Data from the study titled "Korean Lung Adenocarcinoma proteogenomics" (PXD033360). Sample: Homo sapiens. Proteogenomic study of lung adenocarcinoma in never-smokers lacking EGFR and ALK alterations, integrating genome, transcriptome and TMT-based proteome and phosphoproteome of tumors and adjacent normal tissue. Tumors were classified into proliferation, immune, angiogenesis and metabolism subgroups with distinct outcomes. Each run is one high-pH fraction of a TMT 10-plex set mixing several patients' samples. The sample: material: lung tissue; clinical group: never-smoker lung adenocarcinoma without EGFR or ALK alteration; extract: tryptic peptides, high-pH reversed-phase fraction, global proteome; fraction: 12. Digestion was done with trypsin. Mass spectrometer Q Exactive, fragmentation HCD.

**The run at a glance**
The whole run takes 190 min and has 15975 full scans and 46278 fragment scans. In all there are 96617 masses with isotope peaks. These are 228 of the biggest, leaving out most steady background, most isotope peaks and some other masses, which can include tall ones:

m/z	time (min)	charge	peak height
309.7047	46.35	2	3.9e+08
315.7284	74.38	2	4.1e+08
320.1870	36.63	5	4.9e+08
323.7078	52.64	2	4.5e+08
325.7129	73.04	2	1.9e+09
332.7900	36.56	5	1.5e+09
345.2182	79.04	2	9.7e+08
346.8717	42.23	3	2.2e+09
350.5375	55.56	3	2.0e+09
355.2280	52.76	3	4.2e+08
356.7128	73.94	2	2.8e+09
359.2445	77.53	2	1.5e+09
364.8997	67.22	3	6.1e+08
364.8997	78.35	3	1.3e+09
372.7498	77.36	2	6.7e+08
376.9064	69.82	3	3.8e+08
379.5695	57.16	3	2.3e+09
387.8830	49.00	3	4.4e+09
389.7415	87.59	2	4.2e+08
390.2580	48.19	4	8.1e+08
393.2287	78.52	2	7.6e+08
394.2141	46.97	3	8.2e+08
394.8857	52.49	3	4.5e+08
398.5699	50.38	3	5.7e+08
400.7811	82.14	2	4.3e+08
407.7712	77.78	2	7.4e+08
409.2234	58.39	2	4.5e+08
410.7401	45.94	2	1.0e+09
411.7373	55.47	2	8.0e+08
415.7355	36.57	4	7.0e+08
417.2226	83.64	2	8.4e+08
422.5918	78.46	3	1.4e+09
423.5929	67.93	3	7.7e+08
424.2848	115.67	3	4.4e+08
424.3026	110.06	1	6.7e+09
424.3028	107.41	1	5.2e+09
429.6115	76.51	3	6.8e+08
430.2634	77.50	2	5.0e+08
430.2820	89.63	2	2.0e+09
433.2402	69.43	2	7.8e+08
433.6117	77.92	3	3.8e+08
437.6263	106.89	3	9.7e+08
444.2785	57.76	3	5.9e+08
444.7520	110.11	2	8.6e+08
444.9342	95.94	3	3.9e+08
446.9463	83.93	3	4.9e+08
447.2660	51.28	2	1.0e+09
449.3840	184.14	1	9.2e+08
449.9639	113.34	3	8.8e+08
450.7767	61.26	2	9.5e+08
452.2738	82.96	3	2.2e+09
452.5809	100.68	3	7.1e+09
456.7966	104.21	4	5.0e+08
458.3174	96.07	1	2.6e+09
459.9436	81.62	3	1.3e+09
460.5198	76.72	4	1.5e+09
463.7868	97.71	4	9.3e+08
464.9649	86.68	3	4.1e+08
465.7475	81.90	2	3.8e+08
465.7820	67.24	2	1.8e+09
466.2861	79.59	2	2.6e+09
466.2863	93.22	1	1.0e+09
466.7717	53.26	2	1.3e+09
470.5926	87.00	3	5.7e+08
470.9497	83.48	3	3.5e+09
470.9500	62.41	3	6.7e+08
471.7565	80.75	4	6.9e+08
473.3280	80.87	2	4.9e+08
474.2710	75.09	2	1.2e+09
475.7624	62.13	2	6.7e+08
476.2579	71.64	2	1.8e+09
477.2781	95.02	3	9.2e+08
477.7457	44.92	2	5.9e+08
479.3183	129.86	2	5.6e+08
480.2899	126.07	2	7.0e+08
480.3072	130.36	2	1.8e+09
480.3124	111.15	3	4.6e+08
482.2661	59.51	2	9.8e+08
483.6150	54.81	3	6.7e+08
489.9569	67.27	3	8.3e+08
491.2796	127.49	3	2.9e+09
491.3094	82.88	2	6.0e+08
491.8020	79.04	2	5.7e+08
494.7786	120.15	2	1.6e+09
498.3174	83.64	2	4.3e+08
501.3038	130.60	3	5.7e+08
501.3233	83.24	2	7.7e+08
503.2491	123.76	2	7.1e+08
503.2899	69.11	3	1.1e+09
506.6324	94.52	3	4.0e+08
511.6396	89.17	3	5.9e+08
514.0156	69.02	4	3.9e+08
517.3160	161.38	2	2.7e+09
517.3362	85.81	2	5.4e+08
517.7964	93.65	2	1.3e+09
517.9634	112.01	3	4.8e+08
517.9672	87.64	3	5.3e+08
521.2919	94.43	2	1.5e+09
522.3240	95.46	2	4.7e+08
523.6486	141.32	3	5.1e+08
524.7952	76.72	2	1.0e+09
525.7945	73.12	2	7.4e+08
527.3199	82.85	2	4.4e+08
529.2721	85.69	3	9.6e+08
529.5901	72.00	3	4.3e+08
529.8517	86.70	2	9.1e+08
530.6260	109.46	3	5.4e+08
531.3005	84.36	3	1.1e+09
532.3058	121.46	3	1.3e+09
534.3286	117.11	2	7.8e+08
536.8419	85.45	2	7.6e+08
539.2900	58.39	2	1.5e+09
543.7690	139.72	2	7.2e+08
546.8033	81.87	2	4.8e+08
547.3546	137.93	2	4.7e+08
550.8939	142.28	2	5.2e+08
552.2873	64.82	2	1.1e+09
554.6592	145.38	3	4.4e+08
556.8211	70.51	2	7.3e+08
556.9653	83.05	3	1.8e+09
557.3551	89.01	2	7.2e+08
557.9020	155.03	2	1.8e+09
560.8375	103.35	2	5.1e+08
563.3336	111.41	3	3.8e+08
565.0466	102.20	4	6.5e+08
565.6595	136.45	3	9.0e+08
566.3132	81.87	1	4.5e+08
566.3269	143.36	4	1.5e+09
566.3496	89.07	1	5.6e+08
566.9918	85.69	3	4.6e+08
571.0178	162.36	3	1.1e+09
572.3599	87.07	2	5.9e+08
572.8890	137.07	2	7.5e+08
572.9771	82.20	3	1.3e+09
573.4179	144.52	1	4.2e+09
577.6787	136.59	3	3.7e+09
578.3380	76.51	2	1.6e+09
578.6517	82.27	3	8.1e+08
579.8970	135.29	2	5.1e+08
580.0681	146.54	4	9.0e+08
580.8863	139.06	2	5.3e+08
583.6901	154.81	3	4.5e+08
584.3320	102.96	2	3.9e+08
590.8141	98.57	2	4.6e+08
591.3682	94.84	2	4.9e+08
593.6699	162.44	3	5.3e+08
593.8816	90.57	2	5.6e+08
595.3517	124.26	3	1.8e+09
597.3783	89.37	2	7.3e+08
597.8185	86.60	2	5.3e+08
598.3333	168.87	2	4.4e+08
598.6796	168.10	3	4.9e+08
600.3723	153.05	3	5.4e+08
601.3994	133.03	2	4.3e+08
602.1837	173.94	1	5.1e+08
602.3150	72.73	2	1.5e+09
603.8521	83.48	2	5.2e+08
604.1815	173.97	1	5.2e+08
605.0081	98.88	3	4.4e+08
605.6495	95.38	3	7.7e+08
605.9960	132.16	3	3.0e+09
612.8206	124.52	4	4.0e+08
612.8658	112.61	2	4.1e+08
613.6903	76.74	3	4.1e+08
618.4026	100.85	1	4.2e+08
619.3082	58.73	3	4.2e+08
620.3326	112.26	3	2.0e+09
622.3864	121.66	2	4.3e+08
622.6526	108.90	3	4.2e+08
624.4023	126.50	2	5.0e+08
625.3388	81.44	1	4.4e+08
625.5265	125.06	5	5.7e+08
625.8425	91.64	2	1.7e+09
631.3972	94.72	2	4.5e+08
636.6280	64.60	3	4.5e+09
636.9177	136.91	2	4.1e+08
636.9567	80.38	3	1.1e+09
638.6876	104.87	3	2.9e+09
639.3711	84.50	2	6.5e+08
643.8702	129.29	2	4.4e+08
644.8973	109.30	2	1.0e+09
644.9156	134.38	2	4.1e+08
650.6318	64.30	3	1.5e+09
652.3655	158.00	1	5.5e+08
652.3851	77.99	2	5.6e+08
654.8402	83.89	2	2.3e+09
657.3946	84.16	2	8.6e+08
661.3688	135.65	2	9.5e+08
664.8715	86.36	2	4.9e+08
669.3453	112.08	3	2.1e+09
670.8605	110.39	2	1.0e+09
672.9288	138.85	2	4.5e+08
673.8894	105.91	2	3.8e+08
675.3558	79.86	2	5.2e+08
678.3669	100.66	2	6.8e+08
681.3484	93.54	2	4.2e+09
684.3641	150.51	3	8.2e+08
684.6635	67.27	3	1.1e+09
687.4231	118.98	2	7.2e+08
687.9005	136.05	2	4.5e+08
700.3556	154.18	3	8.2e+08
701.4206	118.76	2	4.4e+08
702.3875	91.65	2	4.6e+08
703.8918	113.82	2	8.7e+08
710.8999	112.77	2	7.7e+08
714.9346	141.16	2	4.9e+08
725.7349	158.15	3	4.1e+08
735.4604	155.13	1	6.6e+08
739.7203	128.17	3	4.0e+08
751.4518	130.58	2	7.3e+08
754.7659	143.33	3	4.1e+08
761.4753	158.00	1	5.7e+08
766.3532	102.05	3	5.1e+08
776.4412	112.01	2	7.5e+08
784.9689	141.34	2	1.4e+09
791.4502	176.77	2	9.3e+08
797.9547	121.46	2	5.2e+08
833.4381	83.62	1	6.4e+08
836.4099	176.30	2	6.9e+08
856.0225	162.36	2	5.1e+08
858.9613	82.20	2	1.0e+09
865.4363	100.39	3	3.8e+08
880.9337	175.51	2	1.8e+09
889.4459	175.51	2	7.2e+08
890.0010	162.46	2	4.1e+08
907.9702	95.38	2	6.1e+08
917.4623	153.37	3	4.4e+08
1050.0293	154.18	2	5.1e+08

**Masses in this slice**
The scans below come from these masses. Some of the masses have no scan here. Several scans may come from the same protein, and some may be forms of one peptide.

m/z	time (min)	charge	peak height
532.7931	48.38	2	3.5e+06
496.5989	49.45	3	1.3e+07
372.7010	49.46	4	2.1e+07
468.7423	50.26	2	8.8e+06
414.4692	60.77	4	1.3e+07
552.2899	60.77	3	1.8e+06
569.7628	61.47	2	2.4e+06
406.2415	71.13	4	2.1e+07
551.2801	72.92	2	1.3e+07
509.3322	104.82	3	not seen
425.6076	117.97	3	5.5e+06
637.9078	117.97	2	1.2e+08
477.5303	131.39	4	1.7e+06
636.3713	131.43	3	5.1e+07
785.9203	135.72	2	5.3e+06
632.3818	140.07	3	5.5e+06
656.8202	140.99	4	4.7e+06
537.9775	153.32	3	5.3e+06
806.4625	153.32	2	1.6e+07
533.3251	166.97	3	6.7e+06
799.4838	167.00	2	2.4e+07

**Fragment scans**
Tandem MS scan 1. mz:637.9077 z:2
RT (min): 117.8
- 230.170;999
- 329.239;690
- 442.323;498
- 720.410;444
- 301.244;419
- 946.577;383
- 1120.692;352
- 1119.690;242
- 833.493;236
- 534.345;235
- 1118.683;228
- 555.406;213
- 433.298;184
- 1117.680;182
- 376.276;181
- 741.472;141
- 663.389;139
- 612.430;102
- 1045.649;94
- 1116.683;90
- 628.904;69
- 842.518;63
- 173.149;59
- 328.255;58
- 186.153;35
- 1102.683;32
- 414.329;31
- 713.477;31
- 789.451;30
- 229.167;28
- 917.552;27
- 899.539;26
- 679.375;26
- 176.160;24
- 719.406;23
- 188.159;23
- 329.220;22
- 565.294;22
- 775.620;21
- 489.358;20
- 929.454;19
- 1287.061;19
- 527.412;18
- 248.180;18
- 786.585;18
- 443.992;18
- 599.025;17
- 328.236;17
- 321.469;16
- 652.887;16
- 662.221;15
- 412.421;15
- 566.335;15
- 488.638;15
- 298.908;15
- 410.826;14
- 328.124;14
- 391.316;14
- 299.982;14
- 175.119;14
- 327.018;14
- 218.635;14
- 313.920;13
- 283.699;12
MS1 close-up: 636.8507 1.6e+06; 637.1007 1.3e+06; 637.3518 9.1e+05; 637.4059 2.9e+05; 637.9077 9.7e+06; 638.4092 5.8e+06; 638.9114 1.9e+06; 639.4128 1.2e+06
Peptide matches:
1) [+229.1629]-VLLGETGK[+229.1629] | secure, 99%
From: Small ribosomal subunit protein uS17 (RPS11, P62280)
What each peak is:
ion	m/z
tag ion	230.170
a1	301.244
b1	329.239
y1	376.276
a2	414.329
y2	433.298
b2	442.323
a3	527.412
y3	534.345
b3	555.406
b4	612.430
prec-H2O^2+	628.904
y4	663.389
a5	713.477
y5	720.410
b5	741.472
y6	833.493
b6	842.518
b7	899.539
y7	946.577

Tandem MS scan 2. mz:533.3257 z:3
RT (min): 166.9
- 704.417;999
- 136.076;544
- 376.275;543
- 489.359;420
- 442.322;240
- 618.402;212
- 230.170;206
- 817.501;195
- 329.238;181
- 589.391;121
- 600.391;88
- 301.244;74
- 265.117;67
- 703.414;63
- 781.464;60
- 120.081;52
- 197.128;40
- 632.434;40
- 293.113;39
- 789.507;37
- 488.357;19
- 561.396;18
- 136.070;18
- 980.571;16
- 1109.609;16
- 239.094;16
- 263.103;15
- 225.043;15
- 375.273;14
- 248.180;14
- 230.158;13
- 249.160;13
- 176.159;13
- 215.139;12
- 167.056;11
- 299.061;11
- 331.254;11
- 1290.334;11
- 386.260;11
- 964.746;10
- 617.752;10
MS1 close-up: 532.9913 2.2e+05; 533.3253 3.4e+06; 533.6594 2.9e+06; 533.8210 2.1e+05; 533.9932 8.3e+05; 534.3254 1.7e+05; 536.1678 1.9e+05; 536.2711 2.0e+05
Peptide matches:
1) [+229.1629]-VLFDIYEIK[+229.1629] | secure, 99%
From: Annexin A11 (ANXA11, P50995)
What each peak is:
ion	m/z
imm(F)	120.081
imm(Y)	136.076
tag ion	230.170
internal FD	263.103
internal YE-CO	265.117
internal YE	293.113
a1	301.244
b1	329.238
y1	376.275
b2	442.322
y2	489.359
a3	561.396
b3	589.391
y3-H2O	600.391
y3	618.402
b4	704.417
y4	781.464
a5	789.507
b5	817.501
b6	980.571
b7	1109.609

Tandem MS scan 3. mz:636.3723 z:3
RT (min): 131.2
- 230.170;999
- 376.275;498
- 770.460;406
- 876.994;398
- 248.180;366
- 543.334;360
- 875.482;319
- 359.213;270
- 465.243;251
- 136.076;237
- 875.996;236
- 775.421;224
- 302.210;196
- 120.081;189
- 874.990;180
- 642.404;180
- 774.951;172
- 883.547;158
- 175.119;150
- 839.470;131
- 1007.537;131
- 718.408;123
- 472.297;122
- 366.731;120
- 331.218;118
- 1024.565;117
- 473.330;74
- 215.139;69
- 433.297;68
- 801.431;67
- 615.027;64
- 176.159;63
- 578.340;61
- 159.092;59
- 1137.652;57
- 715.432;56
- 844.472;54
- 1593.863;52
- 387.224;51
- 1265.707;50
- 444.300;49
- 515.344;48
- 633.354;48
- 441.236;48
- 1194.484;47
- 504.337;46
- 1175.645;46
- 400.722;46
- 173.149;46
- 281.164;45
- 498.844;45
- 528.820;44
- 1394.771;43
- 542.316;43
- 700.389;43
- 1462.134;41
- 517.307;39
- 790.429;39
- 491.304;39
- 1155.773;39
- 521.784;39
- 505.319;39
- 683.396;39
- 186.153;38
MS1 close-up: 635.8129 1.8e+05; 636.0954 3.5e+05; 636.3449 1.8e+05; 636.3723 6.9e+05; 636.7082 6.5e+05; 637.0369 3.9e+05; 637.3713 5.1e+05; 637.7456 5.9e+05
Peptide matches:
1) [+229.1629]-ELAVQIYEEARK[+229.1629] | secure, 99%
From: ATP-dependent RNA helicase DDX3X (DDX3X, O00571) (or a close relative)
What each peak is:
ion	m/z
imm(Y)	136.076
tag ion	230.170
y3^2+	302.210
a1	331.218
b1	359.213
y4^2+	366.731
y1	376.275
a2	444.300
b2	472.297
a3	515.344
b3	543.334
y8^2+	633.354
b4	642.404
y4-NH3	715.432
y10^2+	718.408
b5	770.460
y11^2+	774.951
y5-NH3	844.472
b6	883.547
y6-NH3	1007.537
y6	1024.565
y7	1137.652
b8	1175.645
y8	1265.707

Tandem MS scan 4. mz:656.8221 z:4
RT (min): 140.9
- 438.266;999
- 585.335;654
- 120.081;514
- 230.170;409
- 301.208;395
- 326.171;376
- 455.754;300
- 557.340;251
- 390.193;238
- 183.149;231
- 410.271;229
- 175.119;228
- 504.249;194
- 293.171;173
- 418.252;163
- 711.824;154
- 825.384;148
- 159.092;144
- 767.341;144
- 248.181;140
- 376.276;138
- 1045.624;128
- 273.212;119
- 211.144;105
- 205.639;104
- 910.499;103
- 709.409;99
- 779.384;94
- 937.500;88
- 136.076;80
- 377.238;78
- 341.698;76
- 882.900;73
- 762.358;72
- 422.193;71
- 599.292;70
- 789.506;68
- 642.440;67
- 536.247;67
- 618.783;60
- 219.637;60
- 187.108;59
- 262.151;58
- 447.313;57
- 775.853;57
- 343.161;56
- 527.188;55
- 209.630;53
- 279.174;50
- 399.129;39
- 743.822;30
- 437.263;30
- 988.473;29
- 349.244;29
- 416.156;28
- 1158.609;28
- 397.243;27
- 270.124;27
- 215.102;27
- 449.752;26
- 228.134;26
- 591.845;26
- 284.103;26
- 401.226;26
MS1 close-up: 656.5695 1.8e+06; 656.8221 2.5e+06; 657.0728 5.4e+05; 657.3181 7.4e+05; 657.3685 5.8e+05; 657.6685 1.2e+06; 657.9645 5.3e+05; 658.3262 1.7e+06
Peptide matches:
1) [+229.1629]-AHFPLDVQWNDLDYM[+15.9949]DSRR picked at isotope +1 | secure, 99%
From: Lysosomal alpha-glucosidase (GAA, P10253)
What each peak is:
ion	m/z
imm(F)	120.081
imm(Y)	136.076
imm(W)	159.092
y1	175.119
internal PL-CO	183.149
internal DV-CO	187.108
y3^2+	209.630
internal PL	211.144
internal DV	215.102
b2^2+	219.637
internal VQ	228.134
tag ion	230.170
a1	273.212
b3^2+	293.171
b1	301.208
internal PLD	326.171
b4^2+	341.698
internal DVQ	343.161
y6-CH4SO^2+	390.193
y3-NH3	401.226
a2	410.271
internal WND	416.156
y3	418.252
y6^2+	422.193
b2	438.266
b6^2+	455.754
y8-CH4SO^2+	504.249
y8^2+	536.247
a3	557.340
b3	585.335
y11-CH4SO^2+	711.824
y11^2+	743.822
y6-CH4SO	779.384
b6	910.499

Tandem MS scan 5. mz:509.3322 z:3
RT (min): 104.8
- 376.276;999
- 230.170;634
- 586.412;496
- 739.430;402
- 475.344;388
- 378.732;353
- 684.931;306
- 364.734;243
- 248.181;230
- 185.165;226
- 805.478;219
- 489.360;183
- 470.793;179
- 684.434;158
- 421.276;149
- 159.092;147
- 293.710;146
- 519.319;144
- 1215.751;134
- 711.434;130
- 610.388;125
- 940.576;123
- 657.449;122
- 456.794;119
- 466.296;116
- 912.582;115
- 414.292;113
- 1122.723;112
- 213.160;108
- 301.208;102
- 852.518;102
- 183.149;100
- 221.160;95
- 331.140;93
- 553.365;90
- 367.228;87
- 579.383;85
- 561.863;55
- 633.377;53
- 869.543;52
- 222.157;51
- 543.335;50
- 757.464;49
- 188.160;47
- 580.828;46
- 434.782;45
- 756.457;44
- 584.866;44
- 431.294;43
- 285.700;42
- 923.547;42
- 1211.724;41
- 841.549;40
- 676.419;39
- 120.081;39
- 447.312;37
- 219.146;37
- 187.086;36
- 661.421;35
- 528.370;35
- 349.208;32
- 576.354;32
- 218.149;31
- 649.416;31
Peptide matches:
1) [+229.1629]-ALRGEIAPLK[+229.1629] | secure, 99%
From: Dystrophin (DMD, P11532)
What each peak is:
ion	m/z
tag ion	230.170
b3^2+	285.700
y3^2+	293.710
b1	301.208
y1	376.276
b5^2+	378.732
b2	414.292
b7^2+	470.793
y2	489.360
b8^2+	519.319
b3-NH3	553.365
y3	586.412
b4-NH3	610.388
y4	657.449
b5-NH3	739.430
b5	756.457
a6	841.549
b6-NH3	852.518
b6	869.543
a7	912.582
b7-NH3	923.547
b7	940.576

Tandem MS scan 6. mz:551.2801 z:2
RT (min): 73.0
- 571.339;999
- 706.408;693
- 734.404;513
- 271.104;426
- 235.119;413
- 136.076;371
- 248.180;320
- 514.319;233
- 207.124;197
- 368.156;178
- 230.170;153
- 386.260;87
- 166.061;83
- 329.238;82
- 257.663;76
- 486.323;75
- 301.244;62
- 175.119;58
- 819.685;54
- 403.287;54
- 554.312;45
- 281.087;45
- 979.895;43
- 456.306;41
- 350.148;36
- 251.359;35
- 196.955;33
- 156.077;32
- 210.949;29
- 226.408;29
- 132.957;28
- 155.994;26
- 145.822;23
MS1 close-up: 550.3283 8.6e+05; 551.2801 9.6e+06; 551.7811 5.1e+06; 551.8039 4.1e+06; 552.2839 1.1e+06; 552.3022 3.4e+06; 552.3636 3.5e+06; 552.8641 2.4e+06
Peptide matches:
1) [+229.1629]-VGQGYPHD | secure, 99%
From: NEDD8-conjugating enzyme Ubc12 (UBE2M, P61081)
What each peak is:
ion	m/z
imm(Y)	136.076
internal PH-CO	207.124
tag ion	230.170
internal PH	235.119
y2	271.104
a1	301.244
b1	329.238
y3-H2O	350.148
y3	368.156
b2	386.260
a3	486.323
b3	514.319
b4-NH3	554.312
b4	571.339
a5	706.408
b5	734.404

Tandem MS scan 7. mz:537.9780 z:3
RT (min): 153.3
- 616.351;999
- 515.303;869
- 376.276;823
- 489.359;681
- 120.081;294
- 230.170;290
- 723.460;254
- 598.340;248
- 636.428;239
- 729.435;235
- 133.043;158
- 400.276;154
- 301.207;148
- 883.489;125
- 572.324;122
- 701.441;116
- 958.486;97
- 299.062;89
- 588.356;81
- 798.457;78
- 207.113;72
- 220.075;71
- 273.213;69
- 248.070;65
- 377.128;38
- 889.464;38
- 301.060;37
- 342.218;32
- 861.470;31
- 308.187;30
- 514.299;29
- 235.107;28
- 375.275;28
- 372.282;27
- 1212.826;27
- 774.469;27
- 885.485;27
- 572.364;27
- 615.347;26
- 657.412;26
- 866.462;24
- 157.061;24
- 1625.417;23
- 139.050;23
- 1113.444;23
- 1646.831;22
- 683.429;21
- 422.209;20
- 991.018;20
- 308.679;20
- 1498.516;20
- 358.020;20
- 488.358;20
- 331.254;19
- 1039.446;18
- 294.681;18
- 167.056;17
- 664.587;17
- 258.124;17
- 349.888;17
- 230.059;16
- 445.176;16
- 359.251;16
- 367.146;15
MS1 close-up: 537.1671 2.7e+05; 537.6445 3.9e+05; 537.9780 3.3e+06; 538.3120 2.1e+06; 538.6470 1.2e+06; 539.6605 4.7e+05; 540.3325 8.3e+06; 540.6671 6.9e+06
Peptide matches:
1) [+229.1629]-AVDTIC[+57.0215]SFLK[+229.1629] | secure, 99%
From: 2'-5'-oligoadenylate synthase 3 (OAS3, Q9Y6K5)
What each peak is:
ion	m/z
imm(F)	120.081
imm(C(cam))	133.043
internal SF-CO	207.113
internal C[+57.0215]S-CO	220.075
internal C[+57.0215]S-H2O	230.059
tag ion	230.170
internal SF	235.107
internal C[+57.0215]S	248.070
a1	273.213
b1	301.207
y1-NH3	359.251
a2	372.282
y1	376.276
b2	400.276
y2	489.359
b3	515.303
a4	588.356
b4-H2O	598.340
b4	616.351
y3	636.428
a5	701.441
y4	723.460
b5	729.435
a6	861.470
y5-NH3	866.462
y5	883.489
b6	889.464
b7-H2O	958.486

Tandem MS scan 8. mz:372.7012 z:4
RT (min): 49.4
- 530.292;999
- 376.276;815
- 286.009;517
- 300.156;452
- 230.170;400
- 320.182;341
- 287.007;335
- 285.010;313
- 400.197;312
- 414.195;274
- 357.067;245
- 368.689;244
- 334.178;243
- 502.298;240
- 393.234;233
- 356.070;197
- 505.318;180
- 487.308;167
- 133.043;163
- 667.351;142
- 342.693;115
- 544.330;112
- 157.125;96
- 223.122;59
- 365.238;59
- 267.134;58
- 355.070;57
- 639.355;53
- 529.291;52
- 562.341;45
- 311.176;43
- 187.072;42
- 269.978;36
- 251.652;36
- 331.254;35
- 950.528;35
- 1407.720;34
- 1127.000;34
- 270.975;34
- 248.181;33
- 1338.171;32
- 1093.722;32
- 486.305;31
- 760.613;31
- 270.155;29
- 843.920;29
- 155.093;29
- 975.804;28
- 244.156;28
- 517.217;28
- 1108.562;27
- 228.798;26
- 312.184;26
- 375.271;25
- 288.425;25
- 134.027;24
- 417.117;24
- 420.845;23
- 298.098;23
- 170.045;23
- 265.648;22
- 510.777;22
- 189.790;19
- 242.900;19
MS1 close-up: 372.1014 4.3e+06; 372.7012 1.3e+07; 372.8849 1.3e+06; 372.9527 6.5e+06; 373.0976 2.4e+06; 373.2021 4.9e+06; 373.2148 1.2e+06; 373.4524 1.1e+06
Peptide matches:
1) [+229.1629]-YHHC[+57.0215]VGEK[+229.1629] | secure, 99%
From: 5'(3')-deoxyribonucleotidase, cytosolic type (NT5C, Q8TCD5)
What each peak is:
ion	m/z
imm(C(cam))	133.043
internal GE	187.072
b3^3+	223.122
tag ion	230.170
y2-H2O^2+	244.156
b2^2+	265.648
internal HC[+57.0215]	298.098
b3^2+	334.178
a1	365.238
y1	376.276
b1	393.234
b4^2+	414.195
y2-H2O	487.308
a2	502.298
y2	505.318
b2	530.292
y3-H2O	544.330
y3	562.341
a3	639.355
b3	667.351

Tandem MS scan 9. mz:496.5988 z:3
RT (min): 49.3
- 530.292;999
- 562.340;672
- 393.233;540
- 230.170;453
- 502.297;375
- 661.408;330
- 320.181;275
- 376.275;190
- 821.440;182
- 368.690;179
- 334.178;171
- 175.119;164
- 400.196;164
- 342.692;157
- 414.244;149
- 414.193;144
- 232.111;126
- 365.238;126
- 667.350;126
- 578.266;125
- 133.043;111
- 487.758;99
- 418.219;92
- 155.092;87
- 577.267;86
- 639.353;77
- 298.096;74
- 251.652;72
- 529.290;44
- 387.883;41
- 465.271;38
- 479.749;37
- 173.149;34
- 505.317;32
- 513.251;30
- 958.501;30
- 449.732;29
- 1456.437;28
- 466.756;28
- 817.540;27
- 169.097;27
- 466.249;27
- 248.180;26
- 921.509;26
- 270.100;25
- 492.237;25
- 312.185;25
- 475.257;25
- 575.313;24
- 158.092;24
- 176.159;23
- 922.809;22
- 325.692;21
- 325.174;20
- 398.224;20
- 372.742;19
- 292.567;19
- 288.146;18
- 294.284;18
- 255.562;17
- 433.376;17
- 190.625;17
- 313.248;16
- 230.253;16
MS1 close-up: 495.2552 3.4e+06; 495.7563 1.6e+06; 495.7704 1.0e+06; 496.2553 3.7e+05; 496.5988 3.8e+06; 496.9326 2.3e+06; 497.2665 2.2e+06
Same neutral mass as scan 8, in a different charge state and at about the same time. The peaks in common include scan 8's b1, b2, b3, b3^2+, b4^2+, y1, y2 and y3.
Peptide matches:
1) [+229.1629]-YHHC[+57.0215]VGEK[+229.1629] | secure, 99%
From: 5'(3')-deoxyribonucleotidase, cytosolic type (NT5C, Q8TCD5)
What each peak is:
ion	m/z
imm(C(cam))	133.043
tag ion	230.170
internal HC[+57.0215]-CO	270.100
internal HC[+57.0215]	298.096
b3-H2O^2+	325.174
b3^2+	334.178
a1	365.238
y1	376.275
b1	393.233
b4^2+	414.193
y6^2+	479.749
b6^2+	492.237
a2	502.297
y2	505.317
b2	530.292
y3	562.340
a3	639.353
y4	661.408
b3	667.350
y5	821.440
y6	958.501

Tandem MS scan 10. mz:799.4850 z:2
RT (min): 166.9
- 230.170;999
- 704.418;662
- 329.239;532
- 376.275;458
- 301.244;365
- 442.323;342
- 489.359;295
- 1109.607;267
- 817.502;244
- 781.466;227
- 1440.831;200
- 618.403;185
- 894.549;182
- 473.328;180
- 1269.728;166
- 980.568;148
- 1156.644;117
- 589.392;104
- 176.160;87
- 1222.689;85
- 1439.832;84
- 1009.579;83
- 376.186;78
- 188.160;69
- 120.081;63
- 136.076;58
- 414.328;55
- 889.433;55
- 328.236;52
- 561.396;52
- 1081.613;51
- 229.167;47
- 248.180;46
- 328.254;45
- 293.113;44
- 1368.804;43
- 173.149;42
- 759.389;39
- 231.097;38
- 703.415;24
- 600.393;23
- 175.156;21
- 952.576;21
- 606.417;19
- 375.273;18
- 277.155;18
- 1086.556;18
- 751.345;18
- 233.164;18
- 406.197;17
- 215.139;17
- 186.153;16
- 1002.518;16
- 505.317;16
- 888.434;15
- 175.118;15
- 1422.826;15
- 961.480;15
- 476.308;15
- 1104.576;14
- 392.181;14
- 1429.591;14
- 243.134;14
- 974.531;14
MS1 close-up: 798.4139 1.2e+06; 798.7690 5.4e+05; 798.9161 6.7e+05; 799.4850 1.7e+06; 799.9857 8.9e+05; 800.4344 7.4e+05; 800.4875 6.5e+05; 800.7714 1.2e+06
The same neutral mass as scan 2, in a different charge state and at about the same time. The peaks in common include that scan's b4, b5, b6, b7, y1, y2, y3 and y4.
Peptide matches:
1) [+229.1629]-VLFDIYEIK[+229.1629] | secure, 99%
From: Annexin A11 (ANXA11, P50995)
What each peak is:
ion	m/z
imm(F)	120.081
imm(Y)	136.076
internal EI-CO	215.139
tag ion	230.170
internal EI	243.134
internal IY	277.155
internal YE	293.113
a1	301.244
b1	329.239
internal LFD	376.186
y1	376.275
internal DIY	392.181
internal IYE	406.197
a2	414.328
b2	442.323
y2	489.359
a3	561.396
b3	589.392
y3-H2O	600.393
y3	618.403
b4	704.418
y4	781.466
b5	817.502
y5	894.549
a6	952.576
b6	980.568
y6	1009.579
a7	1081.613
b7	1109.607
y7	1156.644
b8	1222.689
y8	1269.728

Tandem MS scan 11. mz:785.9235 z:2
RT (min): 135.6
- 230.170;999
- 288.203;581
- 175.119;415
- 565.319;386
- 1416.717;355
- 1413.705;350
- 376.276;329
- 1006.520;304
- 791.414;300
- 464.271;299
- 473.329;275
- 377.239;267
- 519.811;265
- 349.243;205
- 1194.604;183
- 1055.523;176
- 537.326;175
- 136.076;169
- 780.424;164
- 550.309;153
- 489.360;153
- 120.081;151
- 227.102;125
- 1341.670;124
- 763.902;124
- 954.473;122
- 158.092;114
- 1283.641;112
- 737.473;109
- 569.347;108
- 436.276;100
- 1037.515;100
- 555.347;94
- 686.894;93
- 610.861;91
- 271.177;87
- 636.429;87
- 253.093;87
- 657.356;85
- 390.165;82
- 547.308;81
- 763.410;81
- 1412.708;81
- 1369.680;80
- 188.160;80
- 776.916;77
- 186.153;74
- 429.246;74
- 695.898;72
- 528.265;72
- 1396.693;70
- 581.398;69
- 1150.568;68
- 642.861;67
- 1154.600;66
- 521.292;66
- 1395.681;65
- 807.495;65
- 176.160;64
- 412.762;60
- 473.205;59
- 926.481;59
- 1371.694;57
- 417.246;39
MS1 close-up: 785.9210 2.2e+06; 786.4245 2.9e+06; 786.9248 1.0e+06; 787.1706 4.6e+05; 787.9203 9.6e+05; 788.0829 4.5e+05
Peptide matches:
1) [+229.1629]-FSTPEYTVELR | probable, 90%
From: Rho GTPase-activating protein 27 (ARHGAP27, Q6ZUM4)
What each peak is:
ion	m/z
imm(F)	120.081
imm(Y)	136.076
y1-NH3	158.092
y1	175.119
internal PE	227.102
tag ion	230.170
y2-NH3	271.177
y2	288.203
a1	349.243
b1	377.239
internal PEY	390.165
y3	417.246
a2	436.276
b2	464.271
a3	537.326
b3-H2O	547.308
b3	565.319
prec-H2O^2+	776.916
y6	780.424
b5	791.414
a6	926.481
b6	954.473
y8	1006.520
b7-H2O	1037.515
b7	1055.523
b8	1154.600
y10	1194.604
b9	1283.641

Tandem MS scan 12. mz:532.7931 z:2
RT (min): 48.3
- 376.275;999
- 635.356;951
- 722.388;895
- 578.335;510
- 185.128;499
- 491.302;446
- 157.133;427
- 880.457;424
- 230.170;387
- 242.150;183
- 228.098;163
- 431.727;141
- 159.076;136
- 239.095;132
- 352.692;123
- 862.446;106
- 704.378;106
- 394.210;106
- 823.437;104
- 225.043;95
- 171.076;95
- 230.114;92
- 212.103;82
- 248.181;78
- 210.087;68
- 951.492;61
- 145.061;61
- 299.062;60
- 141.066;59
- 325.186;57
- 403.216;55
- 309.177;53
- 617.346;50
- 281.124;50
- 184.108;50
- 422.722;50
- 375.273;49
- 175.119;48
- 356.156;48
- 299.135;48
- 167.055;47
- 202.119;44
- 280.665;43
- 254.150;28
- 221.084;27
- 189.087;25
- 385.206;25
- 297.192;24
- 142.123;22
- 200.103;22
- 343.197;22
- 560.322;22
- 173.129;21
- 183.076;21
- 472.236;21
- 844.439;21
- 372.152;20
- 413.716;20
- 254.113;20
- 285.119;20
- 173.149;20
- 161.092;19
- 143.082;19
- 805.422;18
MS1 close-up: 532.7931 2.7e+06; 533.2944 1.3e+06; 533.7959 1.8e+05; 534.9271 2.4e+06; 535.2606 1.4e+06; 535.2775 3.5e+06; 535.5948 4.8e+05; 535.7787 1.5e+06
Peptide matches:
1) LAGTSGSDK[+229.1629] | secure, 99%
From: Thymocyte nuclear protein 1 (THYN1, Q9P016)
What each peak is:
ion	m/z
internal GT-H2O	141.066
internal SG	145.061
a2	157.133
internal GT	159.076
internal TS-CO	161.092
internal TS-H2O	171.076
b2	185.128
internal TS	189.087
internal AGT-H2O	212.103
internal AGT	230.114
tag ion	230.170
b3	242.150
y4-H2O^2+	309.177
b4-H2O	325.186
b4	343.197
y5-H2O^2+	352.692
y1	376.275
y6-H2O^2+	403.216
y7-H2O^2+	431.727
y2	491.302
y3-H2O	560.322
y3	578.335
y4-H2O	617.346
y4	635.356
y5-H2O	704.378
y5	722.388
y6-H2O	805.422
y6	823.437
y7-H2O	862.446
y7	880.457
y8	951.492

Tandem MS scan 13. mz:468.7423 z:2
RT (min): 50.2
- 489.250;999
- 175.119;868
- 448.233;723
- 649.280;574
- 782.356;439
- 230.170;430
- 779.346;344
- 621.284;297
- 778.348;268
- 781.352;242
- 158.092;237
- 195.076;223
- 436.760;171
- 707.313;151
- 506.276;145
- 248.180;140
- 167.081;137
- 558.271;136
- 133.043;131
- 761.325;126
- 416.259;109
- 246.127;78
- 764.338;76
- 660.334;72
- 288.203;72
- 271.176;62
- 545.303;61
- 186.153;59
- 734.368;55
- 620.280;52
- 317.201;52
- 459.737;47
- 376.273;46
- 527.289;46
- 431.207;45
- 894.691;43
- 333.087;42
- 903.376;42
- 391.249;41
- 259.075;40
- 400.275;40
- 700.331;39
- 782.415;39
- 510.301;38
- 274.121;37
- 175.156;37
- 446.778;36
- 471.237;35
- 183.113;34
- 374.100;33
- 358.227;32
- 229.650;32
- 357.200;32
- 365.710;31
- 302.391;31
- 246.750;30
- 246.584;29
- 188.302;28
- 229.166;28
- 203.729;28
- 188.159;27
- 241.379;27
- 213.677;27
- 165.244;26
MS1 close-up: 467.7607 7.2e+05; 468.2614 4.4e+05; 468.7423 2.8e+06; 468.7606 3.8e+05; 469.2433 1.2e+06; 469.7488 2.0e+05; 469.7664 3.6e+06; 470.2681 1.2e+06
Peptide matches: unknown

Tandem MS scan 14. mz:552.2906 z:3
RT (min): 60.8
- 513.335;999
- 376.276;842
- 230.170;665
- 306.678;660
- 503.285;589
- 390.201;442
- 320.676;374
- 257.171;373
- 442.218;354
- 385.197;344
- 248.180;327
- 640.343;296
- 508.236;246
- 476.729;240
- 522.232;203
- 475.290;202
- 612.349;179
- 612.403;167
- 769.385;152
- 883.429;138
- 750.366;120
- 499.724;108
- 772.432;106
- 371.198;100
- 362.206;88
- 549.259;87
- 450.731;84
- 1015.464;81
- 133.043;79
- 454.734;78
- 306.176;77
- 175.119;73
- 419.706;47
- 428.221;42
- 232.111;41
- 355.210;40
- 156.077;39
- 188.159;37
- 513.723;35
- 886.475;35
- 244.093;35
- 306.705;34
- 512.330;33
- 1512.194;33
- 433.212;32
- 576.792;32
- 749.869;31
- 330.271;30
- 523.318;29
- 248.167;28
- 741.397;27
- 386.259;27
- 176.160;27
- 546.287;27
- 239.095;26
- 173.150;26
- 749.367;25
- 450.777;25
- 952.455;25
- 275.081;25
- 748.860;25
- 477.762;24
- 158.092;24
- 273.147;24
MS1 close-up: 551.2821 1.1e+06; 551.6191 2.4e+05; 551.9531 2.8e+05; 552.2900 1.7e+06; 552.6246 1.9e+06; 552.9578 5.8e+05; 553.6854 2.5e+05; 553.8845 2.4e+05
Peptide matches:
1) [+229.1629]-C[+57.0215]LHENC[+57.0215]VHK[+229.1629] | secure, 99%
From: 2'-5'-oligoadenylate synthase 3 (OAS3, Q9Y6K5)
What each peak is:
ion	m/z
imm(C(cam))	133.043
tag ion	230.170
internal EN	244.093
y2^2+	257.171
internal NC[+57.0215]	275.081
y3^2+	306.705
b3^2+	320.676
a1	362.206
y1	376.276
b4^2+	385.197
b1	390.201
b5-H2O^2+	433.212
b5^2+	442.218
a2	475.290
b2	503.285
y2	513.335
b6-NH3^2+	513.723
b6^2+	522.232
prec-H2O^3+	546.287
y7^2+	576.792
a3	612.349
y3	612.403
b3	640.343
b4	769.385
y4	772.432
b5	883.429
y5	886.475

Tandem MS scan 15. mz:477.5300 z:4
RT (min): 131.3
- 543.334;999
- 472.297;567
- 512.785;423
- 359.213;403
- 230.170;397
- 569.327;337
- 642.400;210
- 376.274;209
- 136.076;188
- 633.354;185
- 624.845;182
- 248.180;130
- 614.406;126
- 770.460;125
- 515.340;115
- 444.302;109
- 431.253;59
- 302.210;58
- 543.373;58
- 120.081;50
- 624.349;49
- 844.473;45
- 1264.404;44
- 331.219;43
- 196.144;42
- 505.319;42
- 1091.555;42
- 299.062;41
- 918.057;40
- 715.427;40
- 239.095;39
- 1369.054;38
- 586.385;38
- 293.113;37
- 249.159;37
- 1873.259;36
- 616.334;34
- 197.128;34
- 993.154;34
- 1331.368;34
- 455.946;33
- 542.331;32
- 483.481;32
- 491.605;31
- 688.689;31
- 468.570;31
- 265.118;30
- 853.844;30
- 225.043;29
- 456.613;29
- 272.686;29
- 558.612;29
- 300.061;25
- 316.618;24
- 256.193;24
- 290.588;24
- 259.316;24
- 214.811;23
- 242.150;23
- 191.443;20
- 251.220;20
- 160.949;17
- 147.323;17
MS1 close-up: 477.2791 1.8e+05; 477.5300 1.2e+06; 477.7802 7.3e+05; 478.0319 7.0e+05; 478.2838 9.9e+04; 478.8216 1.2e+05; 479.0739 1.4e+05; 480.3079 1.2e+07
The same neutral mass as scan 3, in a different charge state and at about the same time. Recurring here: that scan's b1, b2, b3, b4, b5, y1, y3^2+ and y8^2+.
Peptide matches:
1) [+229.1629]-ELAVQIYEEARK[+229.1629] | secure, 99%
From: ATP-dependent RNA helicase DDX3X (DDX3X, O00571) (or a close relative)
What each peak is:
ion	m/z
imm(Y)	136.076
tag ion	230.170
internal QI	242.150
internal YE-CO	265.118
internal YE	293.113
y3^2+	302.210
a1	331.219
b1	359.213
y1	376.274
y5^2+	431.253
a2	444.302
b2	472.297
y6^2+	512.785
a3	515.340
b3	543.334
y7^2+	569.327
y3-NH3	586.385
a4	614.406
y8-H2O^2+	624.349
y8-NH3^2+	624.845
y8^2+	633.354
b4	642.400
y4-NH3	715.427
b5	770.460
y5-NH3	844.473

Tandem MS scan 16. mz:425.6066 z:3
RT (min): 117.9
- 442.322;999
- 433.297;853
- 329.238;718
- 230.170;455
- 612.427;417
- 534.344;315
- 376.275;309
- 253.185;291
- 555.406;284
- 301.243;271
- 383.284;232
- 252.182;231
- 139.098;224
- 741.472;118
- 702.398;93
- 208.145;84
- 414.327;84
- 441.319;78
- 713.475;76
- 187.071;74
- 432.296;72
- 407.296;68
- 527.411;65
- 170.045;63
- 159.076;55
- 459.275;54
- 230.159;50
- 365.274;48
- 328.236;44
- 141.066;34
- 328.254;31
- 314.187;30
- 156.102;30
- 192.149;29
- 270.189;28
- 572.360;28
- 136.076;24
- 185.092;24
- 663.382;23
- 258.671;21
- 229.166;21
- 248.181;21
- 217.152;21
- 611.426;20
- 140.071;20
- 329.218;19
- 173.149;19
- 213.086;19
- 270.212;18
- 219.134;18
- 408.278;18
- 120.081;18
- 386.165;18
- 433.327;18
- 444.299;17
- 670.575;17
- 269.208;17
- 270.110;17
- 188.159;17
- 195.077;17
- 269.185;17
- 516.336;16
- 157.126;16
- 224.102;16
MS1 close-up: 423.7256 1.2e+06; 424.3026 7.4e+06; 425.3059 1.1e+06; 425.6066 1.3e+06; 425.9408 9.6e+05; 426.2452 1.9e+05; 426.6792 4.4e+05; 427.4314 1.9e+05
The same neutral mass as scan 1, at another charge and at about the same time. The peaks in common include scan 1's b2, b3, b4, b5, y1, y2, y3 and y4.
Peptide matches:
1) [+229.1629]-VLLGETGK[+229.1629] | secure, 99%
From: Small ribosomal subunit protein uS17 (RPS11, P62280)
What each peak is:
ion	m/z
internal TG-H2O	141.066
internal TG	159.076
internal GE	187.071
y2^2+	217.152
tag ion	230.170
y3-H2O^2+	258.671
a1	301.243
b1	329.238
y1	376.275
a2	414.327
y2	433.297
b2	442.322
y3-H2O	516.336
a3	527.411
y3	534.344
b3	555.406
b4	612.427
y4	663.382
y5-H2O	702.398
a5	713.475
b5	741.472

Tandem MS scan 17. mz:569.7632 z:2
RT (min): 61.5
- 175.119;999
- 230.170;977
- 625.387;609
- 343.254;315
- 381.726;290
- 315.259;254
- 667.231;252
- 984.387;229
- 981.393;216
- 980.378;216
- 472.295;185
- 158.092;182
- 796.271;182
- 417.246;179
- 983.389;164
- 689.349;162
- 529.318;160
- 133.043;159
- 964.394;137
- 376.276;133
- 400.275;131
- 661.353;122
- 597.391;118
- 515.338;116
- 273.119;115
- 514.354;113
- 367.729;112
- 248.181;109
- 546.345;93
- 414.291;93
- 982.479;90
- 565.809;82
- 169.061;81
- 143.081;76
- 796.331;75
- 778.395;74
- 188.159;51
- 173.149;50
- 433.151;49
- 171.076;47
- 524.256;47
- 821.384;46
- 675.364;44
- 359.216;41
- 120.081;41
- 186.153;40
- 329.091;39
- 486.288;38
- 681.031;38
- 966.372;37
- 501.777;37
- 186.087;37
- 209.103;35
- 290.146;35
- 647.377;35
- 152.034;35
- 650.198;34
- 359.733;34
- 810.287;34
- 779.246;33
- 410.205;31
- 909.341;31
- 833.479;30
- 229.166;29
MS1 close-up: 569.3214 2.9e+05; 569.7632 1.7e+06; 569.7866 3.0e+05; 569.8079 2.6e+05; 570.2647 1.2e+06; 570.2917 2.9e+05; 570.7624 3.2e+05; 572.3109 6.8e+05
Peptide matches:
1) [+229.1629]-IEGC[+57.0215]C[+57.0215]DR | secure, 99%
From: Trafficking protein particle complex subunit 10 (TRAPPC10, P48553)
What each peak is:
ion	m/z
imm(C(cam))	133.043
y1-NH3	158.092
y1	175.119
tag ion	230.170
y2-NH3	273.119
y2	290.146
a1	315.259
b1	343.254
y3-NH3	433.151
b2	472.295
b3	529.318
y5-NH3	650.198
a4	661.353
y5	667.231
b4	689.349
y6-NH3	779.246
y6	796.271

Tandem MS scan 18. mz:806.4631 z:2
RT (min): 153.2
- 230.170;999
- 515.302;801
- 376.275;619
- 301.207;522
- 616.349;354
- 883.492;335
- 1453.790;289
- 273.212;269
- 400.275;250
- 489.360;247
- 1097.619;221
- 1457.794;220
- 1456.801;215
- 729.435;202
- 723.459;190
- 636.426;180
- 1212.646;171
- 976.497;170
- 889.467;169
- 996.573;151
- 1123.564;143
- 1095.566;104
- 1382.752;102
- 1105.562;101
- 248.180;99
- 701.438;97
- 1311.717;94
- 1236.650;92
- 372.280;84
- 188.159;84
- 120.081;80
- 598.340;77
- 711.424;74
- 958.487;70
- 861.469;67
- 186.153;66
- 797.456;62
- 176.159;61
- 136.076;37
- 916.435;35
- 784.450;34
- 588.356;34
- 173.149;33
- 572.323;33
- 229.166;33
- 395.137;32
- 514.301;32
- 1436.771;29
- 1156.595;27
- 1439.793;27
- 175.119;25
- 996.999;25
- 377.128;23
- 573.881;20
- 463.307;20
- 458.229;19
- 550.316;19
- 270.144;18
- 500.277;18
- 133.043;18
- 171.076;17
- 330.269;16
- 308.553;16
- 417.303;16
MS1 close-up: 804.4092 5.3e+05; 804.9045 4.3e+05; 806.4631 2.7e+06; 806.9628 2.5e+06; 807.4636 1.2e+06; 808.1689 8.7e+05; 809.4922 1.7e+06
The same neutral mass as scan 7, at another charge and at about the same time. The peaks in common include that scan's b4, b5, b6, y1, y2, y3, y4 and y5.
Peptide matches:
1) [+229.1629]-AVDTIC[+57.0215]SFLK[+229.1629] | secure, 99%
From: 2'-5'-oligoadenylate synthase 3 (OAS3, Q9Y6K5)
What each peak is:
ion	m/z
imm(F)	120.081
imm(C(cam))	133.043
tag ion	230.170
a1	273.212
b1	301.207
a2	372.280
y1	376.275
internal C[+57.0215]SF-H2O	377.128
internal C[+57.0215]SF	395.137
b2	400.275
y2	489.360
b3	515.302
a4	588.356
b4-H2O	598.340
b4	616.349
y3	636.426
a5	701.438
b5-H2O	711.424
y4	723.459
b5	729.435
prec-H2O^2+	797.456
a6	861.469
y5	883.492
b6	889.467
b7-H2O	958.487
b7	976.497
y6	996.573
a8	1095.566
y7	1097.619
b8-H2O	1105.562
b8	1123.564
y8	1212.646
b9	1236.650
y9	1311.717

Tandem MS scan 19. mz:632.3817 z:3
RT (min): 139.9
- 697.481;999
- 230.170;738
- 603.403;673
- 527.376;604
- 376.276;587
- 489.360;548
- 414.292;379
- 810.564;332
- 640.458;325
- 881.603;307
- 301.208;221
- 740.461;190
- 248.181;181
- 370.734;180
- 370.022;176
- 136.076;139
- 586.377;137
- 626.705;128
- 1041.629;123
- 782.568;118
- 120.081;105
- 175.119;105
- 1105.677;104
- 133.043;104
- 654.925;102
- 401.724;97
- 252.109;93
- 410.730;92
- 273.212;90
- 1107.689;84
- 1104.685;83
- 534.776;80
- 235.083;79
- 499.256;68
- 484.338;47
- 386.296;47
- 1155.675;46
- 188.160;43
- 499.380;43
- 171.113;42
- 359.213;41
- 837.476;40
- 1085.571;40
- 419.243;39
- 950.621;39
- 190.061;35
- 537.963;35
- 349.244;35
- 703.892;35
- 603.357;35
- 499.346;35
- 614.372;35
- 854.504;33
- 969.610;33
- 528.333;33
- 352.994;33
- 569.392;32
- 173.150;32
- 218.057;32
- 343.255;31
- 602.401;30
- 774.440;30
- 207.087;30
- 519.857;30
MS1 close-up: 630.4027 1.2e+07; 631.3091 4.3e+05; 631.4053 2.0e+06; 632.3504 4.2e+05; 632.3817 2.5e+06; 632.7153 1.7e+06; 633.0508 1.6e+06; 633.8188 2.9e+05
Peptide matches:
1) [+229.1629]-ALLLGLAC[+57.0215]NHNLK[+229.1629] | secure, 99%
From: F-actin-uncapping protein LRRC16A (CARMIL1, Q5VZK9)
What each peak is:
ion	m/z
imm(C(cam))	133.043
internal LG	171.113
tag ion	230.170
internal NH	252.109
a1	273.212
b1	301.208
y4^2+	370.734
y1	376.276
a2	386.296
b2	414.292
y5-NH3^2+	419.243
y2	489.360
y6-NH3^2+	499.256
a3	499.380
b3	527.376
y7-NH3^2+	534.776
y3-NH3	586.377
y3	603.403
prec-NH3^3+	626.705
b4	640.458
b5	697.481
b11^2+	703.892
y4	740.461
a6	782.568
b6	810.564
y5-NH3	837.476
y5	854.504
b7	881.603
b8	1041.629
y7	1085.571
b9	1155.675

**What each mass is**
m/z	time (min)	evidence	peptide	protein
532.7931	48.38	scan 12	LAGTSGSDK[+229.1629]	THYN1
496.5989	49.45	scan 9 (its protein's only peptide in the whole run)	[+229.1629]-YHHC[+57.0215]VGEK[+229.1629]	NT5C (rests on one peptide)
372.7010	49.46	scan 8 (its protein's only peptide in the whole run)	[+229.1629]-YHHC[+57.0215]VGEK[+229.1629]	NT5C (rests on one peptide)
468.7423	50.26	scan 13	no label	-
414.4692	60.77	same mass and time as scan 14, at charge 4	[+229.1629]-C[+57.0215]LHENC[+57.0215]VHK[+229.1629]	OAS3
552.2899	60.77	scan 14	[+229.1629]-C[+57.0215]LHENC[+57.0215]VHK[+229.1629]	OAS3
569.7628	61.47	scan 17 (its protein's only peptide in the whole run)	[+229.1629]-IEGC[+57.0215]C[+57.0215]DR	TRAPPC10 (rests on one peptide)
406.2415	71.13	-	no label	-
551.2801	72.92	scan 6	[+229.1629]-VGQGYPHD	UBE2M
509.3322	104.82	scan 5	[+229.1629]-ALRGEIAPLK[+229.1629]	DMD
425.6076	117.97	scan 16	[+229.1629]-VLLGETGK[+229.1629]	RPS11
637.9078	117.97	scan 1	[+229.1629]-VLLGETGK[+229.1629]	RPS11
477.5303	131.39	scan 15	[+229.1629]-ELAVQIYEEARK[+229.1629]	DDX3X (or a close relative)
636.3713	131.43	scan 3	[+229.1629]-ELAVQIYEEARK[+229.1629]	DDX3X (or a close relative)
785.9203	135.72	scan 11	[+229.1629]-FSTPEYTVELR	ARHGAP27
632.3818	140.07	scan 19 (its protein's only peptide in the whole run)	[+229.1629]-ALLLGLAC[+57.0215]NHNLK[+229.1629]	CARMIL1 (rests on one peptide)
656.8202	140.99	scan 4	[+229.1629]-AHFPLDVQWNDLDYM[+15.9949]DSRR picked at isotope +1	GAA
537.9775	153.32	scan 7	[+229.1629]-AVDTIC[+57.0215]SFLK[+229.1629]	OAS3
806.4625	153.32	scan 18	[+229.1629]-AVDTIC[+57.0215]SFLK[+229.1629]	OAS3
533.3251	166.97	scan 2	[+229.1629]-VLFDIYEIK[+229.1629]	ANXA11
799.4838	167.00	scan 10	[+229.1629]-VLFDIYEIK[+229.1629]	ANXA11

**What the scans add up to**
- Scans 7, 14 and 18: 2 peptides of 2'-5'-oligoadenylate synthase 3 (OAS3, Q9Y6K5). These scans cover residues 444-452 and 776-785 of its 1087 residues.